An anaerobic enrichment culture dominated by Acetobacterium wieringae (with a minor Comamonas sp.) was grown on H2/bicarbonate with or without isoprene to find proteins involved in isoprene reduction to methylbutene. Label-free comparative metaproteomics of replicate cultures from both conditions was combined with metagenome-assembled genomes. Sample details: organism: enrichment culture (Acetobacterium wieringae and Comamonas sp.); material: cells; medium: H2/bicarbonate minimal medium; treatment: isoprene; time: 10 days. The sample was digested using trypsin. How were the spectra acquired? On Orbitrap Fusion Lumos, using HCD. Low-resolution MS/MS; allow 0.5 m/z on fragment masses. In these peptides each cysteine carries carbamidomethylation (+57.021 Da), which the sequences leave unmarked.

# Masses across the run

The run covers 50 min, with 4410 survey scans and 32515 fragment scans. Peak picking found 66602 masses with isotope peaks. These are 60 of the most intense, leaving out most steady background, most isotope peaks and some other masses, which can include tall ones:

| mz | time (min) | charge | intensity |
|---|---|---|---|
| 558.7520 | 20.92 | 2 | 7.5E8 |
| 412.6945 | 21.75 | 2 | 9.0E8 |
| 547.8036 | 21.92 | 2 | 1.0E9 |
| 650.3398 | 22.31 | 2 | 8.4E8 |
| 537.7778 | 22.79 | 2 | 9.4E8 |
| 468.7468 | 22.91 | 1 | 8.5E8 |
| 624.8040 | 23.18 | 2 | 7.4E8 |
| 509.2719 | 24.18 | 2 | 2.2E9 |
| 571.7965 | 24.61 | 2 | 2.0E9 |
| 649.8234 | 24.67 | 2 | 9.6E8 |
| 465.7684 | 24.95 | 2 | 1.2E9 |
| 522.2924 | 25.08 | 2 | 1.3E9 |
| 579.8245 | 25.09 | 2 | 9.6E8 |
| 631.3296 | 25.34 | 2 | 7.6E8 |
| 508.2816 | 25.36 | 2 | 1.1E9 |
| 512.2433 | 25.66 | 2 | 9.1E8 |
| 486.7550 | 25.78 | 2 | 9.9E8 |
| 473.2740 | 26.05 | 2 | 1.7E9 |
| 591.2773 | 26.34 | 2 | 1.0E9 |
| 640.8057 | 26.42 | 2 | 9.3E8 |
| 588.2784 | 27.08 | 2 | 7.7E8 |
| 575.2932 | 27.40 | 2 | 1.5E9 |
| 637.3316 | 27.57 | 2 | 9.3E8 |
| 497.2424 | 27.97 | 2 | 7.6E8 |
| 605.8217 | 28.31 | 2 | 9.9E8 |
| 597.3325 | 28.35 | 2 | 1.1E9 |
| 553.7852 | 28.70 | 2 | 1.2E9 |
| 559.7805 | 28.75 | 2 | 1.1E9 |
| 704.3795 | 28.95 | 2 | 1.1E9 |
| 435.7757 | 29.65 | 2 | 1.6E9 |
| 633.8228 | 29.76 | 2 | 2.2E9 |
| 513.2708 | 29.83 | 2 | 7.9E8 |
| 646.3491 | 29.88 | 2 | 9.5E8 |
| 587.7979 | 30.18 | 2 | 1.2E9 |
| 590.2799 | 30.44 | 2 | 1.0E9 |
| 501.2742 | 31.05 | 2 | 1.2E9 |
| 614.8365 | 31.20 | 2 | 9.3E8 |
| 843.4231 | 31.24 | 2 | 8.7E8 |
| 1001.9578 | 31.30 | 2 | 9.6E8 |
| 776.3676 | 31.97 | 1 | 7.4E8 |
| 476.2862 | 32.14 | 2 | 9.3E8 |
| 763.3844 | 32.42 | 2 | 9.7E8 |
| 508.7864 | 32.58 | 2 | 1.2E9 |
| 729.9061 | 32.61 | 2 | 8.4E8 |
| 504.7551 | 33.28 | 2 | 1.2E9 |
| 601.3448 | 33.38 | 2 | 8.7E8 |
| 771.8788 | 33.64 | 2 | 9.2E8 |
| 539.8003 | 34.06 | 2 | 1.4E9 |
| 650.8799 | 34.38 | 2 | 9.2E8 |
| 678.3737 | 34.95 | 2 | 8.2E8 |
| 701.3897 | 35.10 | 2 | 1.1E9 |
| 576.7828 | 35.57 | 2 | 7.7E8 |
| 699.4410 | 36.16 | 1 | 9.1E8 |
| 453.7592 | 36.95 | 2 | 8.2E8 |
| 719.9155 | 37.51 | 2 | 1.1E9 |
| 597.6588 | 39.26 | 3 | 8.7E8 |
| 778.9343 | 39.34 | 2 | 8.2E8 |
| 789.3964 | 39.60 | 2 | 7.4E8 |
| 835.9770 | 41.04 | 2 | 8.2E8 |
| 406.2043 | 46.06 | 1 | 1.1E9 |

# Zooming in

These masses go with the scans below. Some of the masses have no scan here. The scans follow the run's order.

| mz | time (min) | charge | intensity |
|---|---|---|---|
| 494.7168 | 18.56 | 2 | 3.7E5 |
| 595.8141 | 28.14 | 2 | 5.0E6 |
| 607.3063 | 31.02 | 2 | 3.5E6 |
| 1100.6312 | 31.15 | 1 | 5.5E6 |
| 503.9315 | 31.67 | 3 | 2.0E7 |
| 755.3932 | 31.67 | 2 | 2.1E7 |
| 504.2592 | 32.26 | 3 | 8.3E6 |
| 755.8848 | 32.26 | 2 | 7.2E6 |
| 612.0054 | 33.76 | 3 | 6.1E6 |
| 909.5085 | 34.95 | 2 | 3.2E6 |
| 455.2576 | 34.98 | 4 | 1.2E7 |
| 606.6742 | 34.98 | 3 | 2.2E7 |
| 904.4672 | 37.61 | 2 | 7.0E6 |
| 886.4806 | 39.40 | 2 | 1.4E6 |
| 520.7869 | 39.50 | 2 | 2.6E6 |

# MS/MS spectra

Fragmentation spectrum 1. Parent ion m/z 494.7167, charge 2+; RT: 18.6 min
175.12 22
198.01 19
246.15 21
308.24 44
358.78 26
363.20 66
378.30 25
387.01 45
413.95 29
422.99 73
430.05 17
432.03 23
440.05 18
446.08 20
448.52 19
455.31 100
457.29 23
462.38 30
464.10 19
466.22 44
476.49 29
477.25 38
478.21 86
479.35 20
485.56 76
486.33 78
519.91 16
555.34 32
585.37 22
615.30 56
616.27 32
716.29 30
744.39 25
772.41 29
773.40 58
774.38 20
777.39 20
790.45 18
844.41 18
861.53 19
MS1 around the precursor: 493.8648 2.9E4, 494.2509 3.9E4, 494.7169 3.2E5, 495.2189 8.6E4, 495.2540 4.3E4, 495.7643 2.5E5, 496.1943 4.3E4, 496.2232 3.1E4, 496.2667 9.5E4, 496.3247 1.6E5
Candidates, best first: {"GSAGTHN(+0.98)GMR": "95%"}
Interpreted peaks:
y1	175.12
b3-H2O	198.01
y5^2+	308.24
y6^2+	358.78
y3	363.20
y7-H2O^2+	378.30
y8^2+	422.99
y9^2+	466.22
y4	478.21
y4 13C	479.35
parent-H2O^2+	485.56
y5	615.30
y6	716.29
y7	773.40
y7 13C	774.38
y8	844.41

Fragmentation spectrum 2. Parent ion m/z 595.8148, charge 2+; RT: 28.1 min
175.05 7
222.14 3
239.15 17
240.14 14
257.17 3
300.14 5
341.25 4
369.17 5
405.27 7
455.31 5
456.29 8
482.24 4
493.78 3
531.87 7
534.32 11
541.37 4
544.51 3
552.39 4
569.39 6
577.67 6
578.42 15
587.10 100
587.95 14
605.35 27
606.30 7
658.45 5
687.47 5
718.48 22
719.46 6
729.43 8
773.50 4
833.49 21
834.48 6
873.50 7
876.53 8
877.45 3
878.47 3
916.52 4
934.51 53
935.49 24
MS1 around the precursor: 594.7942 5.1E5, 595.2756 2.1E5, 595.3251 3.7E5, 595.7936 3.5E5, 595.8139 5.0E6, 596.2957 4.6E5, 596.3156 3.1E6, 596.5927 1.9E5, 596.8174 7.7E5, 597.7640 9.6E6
Candidates, best first: {"QKTDLAEMVR": "99%"}
Interpreted peaks:
y1	175.05
b2-H2O	239.15
b3-NH3	341.25
y3	405.27
b4-H2O	455.31
b4-NH3	456.29
y9^2+	531.87
y4	534.32
b5-NH3	569.39
parent-H2O^2+	587.10
y5	605.35
y5 13C	606.30
y6	718.48
y6 13C	719.46
y7	833.49
y7 13C	834.48
y8-H2O	916.52
y8	934.51
y8 13C	935.49

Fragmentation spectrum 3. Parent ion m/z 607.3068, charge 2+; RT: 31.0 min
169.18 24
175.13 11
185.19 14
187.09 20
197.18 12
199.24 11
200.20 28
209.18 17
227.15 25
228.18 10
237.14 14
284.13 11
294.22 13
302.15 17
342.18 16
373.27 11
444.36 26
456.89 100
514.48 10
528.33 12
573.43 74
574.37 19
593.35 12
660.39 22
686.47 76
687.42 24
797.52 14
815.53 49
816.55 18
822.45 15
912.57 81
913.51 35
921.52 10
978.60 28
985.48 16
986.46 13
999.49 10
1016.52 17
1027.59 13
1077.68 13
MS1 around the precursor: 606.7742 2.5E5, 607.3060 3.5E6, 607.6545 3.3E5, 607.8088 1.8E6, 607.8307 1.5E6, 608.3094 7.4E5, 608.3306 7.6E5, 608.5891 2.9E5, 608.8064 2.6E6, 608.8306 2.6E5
Candidates, best first: {"ADDPEIEAVVR": "99%"}
Interpreted peaks:
b2-H2O	169.18
y1	175.13
b2	187.09
b3-H2O	284.13
b3	302.15
y3	373.27
y4	444.36
y8^2+	456.89
y9^2+	514.48
b5	528.33
y5	573.43
y5 13C	574.37
y6	686.47
y6 13C	687.42
y7-H2O	797.52
y7	815.53
y7 13C	816.55
y8	912.57
y8 13C	913.51
y9	1027.59

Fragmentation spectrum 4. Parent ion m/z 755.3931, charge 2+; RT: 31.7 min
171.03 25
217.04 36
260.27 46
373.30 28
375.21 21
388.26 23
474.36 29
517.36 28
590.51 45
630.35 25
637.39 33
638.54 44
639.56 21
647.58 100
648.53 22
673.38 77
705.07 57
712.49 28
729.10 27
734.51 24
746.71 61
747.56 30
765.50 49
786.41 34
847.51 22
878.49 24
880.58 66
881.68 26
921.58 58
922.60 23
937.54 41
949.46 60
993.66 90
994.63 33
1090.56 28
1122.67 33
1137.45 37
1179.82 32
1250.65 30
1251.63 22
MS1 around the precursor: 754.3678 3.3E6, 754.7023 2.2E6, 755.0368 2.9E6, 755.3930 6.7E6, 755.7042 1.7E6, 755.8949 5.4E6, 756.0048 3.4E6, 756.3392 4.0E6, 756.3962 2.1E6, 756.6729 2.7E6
Candidates, best first: {"TDNGELDKYTLLK": "99%"}
Interpreted peaks:
b2	217.04
y2	260.27
y3	373.30
b4	388.26
y4	474.36
b5	517.36
y10^2+	590.51
b6	630.35
y5	637.39
y11^2+	647.58
y12^2+	705.07
parent-H2O^2+	746.71
y6	765.50
y7	880.58
y7 13C	881.68
y8	993.66
y8 13C	994.63
y9	1122.67
b10	1137.45
y10	1179.82
b11	1250.65
b11 13C	1251.63

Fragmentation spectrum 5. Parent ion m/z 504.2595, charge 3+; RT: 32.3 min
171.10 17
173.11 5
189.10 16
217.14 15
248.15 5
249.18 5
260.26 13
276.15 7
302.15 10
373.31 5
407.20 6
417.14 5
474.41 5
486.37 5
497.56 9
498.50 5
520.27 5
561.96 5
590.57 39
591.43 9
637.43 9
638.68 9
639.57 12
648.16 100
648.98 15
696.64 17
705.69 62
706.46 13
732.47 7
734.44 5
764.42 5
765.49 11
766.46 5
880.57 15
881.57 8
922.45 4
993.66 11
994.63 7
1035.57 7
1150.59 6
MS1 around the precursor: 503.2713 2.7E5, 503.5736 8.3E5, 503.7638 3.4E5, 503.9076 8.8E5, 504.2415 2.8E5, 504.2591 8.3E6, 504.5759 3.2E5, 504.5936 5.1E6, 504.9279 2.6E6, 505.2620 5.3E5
Compared with scan 4, the neutral mass is about 0.99 Da heavier. The peaks in common include scan 4's y2, y3, y4, y5, y6, y7, y8 and y10^2+.
Candidates, best first: {"TDN(+0.98)GELDKYTLLK": "95%"}
Interpreted peaks:
a2	189.10
b2	217.14
y2	260.26
y3	373.31
y4	474.41
y8^2+	497.56
y9^2+	561.96
y10^2+	590.57
y5	637.43
y11^2+	648.16
y12-H2O^2+	696.64
y12^2+	705.69
y6	765.49
y6 13C	766.46
y7	880.57
y7 13C	881.57
y8	993.66
y8 13C	994.63

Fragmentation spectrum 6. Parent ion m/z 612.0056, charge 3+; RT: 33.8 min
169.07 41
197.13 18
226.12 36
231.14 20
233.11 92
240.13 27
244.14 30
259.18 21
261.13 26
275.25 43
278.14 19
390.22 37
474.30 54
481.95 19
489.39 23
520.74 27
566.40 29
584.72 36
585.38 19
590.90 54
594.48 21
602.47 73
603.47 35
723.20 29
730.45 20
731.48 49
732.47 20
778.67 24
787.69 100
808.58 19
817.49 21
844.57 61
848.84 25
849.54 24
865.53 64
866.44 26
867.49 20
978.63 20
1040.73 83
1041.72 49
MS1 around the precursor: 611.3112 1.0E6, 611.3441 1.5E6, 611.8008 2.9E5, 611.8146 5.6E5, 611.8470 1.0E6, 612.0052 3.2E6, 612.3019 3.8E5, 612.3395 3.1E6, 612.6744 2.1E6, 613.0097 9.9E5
Candidates, best first: {"M(+15.99)IEFEKPVIEIVDKK": "99%"}
Interpreted peaks:
a2	233.11
b2	261.13
y2	275.25
b3 or y3	390.22
y4	489.39
y9^2+	520.74
y10^2+	584.72
y5	602.47
y5 13C	603.47
y12^2+ or b12^2+	723.20
y6	731.48
y6 13C	732.47
y13-H2O^2+	778.67
y13^2+	787.69
y7 or b14^2+	844.57
y9	1040.73
y9 13C	1041.72

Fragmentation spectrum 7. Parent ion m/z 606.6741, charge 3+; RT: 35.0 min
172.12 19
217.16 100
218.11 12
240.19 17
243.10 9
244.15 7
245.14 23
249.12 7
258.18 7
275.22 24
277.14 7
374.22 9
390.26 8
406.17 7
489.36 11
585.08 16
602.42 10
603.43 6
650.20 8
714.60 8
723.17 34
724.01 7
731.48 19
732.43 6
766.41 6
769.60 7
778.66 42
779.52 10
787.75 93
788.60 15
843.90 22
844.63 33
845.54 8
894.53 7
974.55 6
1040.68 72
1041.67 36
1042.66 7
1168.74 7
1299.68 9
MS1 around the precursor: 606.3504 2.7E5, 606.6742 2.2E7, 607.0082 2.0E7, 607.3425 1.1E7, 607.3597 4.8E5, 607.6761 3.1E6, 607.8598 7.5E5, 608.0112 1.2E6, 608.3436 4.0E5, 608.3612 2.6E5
Compared with scan 6, this peptide measures about 15.99 Da lighter. Recurring here: scan 6's y2, y4, y5, y6, y9, y10^2+ and y13^2+. Shifted by that mass: that scan's b2 to 245.14.
Candidates, best first: {"MIEFEKPVIEIVDKK": "99%"}
Interpreted peaks:
a2	217.16
b2	245.14
y2-NH3	258.18
y2	275.22
b3	374.22
y3	390.26
y4	489.36
y10^2+	585.08
y5	602.42
b5	650.20
y12^2+	723.17
y6	731.48
y6 13C	732.43
y13^2+	787.75
y14^2+	843.90
y7	844.63
y7 13C	845.54
b8	974.55
y9	1040.68
y9 13C	1041.67
y10	1168.74

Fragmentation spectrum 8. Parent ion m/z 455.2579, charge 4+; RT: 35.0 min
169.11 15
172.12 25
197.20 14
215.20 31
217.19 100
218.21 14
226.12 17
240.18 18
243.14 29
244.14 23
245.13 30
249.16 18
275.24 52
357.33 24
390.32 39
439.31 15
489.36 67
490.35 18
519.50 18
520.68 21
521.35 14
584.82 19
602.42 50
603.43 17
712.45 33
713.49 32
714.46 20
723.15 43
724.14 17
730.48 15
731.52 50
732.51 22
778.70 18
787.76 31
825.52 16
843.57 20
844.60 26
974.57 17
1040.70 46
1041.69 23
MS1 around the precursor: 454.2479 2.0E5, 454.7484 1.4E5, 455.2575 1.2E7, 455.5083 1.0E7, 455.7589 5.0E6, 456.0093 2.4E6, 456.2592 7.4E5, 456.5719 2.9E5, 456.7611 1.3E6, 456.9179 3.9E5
Same neutral mass as scan 7, in a different charge state and at about the same time. Shared peaks include scan 7's y4, y5, y6, y7, y9, y10^2+, y12^2+ and y13^2+.
Candidates, best first: {"MIEFEKPVIEIVDKK": "99%"}
Interpreted peaks:
a2	217.19
b2	245.13
y2	275.24
y3	390.32
y4	489.36
y4 13C	490.35
y9^2+	520.68
b4	521.35
y10^2+	584.82
y5	602.42
y5 13C	603.43
y12^2+	723.15
y6	731.52
y6 13C	732.51
y13-H2O^2+	778.70
y13^2+	787.76
y7	844.60
b8	974.57
y9	1040.70
y9 13C	1041.69

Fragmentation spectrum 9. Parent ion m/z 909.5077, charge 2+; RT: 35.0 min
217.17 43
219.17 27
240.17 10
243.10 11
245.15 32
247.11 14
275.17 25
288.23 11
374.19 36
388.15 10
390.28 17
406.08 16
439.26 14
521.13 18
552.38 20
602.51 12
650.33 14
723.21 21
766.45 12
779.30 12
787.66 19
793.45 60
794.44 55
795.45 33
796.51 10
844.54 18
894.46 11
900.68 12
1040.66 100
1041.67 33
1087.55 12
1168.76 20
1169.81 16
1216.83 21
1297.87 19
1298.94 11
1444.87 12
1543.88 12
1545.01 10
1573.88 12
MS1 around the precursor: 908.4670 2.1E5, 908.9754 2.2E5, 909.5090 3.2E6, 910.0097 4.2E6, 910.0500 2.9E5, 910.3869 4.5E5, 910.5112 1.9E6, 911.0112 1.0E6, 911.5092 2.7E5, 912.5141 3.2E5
Same neutral mass as scan 7, in a different charge state and at about the same time. Shared peaks include that scan's y2, y3, y5, y7, y9, y10, y12^2+ and y13^2+.
Candidates, best first: {"MIEFEKPVIEIVDKK": "99%"}
Interpreted peaks:
a2	217.17
b2	245.15
y2	275.17
b3	374.19
y3	390.28
b4 or y9^2+	521.13
y5	602.51
b5	650.33
y12^2+	723.21
y13^2+	787.66
y7	844.54
parent-H2O^2+	900.68
y9	1040.66
y9 13C	1041.67
b9	1087.55
y10	1168.76
y10 13C	1169.81
y11	1297.87
y11 13C	1298.94
y12	1444.87
b13	1543.88
b13 13C	1545.01
y13	1573.88

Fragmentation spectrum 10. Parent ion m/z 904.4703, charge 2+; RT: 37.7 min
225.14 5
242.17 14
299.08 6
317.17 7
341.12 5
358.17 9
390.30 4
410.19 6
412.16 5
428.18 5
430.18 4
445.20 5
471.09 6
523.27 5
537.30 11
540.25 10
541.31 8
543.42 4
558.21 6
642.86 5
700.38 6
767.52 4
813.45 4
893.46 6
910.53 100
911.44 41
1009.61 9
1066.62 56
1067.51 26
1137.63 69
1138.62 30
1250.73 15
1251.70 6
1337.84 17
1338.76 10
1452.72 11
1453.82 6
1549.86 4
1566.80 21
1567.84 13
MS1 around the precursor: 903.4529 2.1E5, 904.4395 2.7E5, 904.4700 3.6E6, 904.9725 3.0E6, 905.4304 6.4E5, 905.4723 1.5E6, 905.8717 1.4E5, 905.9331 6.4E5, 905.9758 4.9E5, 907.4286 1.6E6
Candidates, best first: {"IQNDSIAGVPLYFSQR": "99%"}
Interpreted peaks:
b2-NH3	225.14
b2	242.17
y3	390.30
y4	537.30
b5-H2O	540.25
b5	558.21
y5	700.38
y6	813.45
y7-NH3	893.46
y7	910.53
y7 13C	911.44
y8	1009.61
y9	1066.62
y9 13C	1067.51
y10	1137.63
y10 13C	1138.62
y11	1250.73
y11 13C	1251.70
y12	1337.84
y12 13C	1338.76
y13	1452.72
y13 13C	1453.82
y14-NH3	1549.86
y14	1566.80
y14 13C	1567.84

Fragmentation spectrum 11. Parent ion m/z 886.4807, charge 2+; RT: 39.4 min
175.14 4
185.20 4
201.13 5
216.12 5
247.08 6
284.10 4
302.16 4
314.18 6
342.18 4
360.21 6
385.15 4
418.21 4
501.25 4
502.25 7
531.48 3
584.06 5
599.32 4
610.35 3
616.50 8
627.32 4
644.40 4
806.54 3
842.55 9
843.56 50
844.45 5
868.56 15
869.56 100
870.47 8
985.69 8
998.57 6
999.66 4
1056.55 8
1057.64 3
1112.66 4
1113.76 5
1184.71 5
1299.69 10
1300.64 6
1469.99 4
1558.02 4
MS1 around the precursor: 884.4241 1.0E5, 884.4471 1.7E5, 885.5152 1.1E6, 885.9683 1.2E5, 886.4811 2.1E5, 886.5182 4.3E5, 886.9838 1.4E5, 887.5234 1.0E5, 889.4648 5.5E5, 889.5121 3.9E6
Candidates, best first: {"NTSGLDQADIILIGVSR": "99%"}
Interpreted peaks:
y1	175.14
b2	216.12
b4-H2O	342.18
b4	360.21
y4	418.21
y5	531.48
y6-NH3	627.32
y6	644.40
y9	985.69
b10-NH3	998.57
b10-NH3 13C	999.66
y10	1056.55
y10 13C	1057.64
y11	1184.71
y12	1299.69
y12 13C	1300.64
y14	1469.99

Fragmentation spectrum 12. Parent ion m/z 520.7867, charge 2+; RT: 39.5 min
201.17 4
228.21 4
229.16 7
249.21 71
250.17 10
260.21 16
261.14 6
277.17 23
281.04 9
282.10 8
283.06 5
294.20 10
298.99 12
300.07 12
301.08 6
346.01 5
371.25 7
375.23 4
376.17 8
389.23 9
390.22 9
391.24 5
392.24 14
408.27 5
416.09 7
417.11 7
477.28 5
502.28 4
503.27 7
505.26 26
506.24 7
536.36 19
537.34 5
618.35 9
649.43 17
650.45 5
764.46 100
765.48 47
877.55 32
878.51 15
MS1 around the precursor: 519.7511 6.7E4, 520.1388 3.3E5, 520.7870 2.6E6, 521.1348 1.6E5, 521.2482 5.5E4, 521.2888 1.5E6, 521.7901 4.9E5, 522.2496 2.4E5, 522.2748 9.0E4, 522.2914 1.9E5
Candidates, best first: {"YLDIFEIK": "99%"}
Interpreted peaks:
a2	249.21
y2	260.21
b2	277.17
y3-H2O	371.25
b3-NH3	375.23
y3	389.23
b3	392.24
a4	477.28
b4	505.26
b4 13C	506.24
y4	536.36
y4 13C	537.34
y5	649.43
y5 13C	650.45
y6	764.46
y6 13C	765.48
y7	877.55
y7 13C	878.51

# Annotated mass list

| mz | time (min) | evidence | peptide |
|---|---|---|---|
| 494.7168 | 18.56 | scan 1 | GSAGTHN(+0.98)GMR |
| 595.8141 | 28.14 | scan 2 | QKTDLAEMVR |
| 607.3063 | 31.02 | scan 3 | ADDPEIEAVVR |
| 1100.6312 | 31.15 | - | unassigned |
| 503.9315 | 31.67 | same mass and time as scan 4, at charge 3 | TDNGELDKYTLLK |
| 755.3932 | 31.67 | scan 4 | TDNGELDKYTLLK |
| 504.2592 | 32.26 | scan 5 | TDN(+0.98)GELDKYTLLK |
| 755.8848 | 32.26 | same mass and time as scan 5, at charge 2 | TDN(+0.98)GELDKYTLLK |
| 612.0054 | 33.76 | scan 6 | M(+15.99)IEFEKPVIEIVDKK |
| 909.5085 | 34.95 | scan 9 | MIEFEKPVIEIVDKK |
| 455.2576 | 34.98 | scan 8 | MIEFEKPVIEIVDKK |
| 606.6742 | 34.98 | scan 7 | MIEFEKPVIEIVDKK |
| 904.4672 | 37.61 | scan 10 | IQNDSIAGVPLYFSQR |
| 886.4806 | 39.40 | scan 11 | NTSGLDQADIILIGVSR |
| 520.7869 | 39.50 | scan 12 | YLDIFEIK |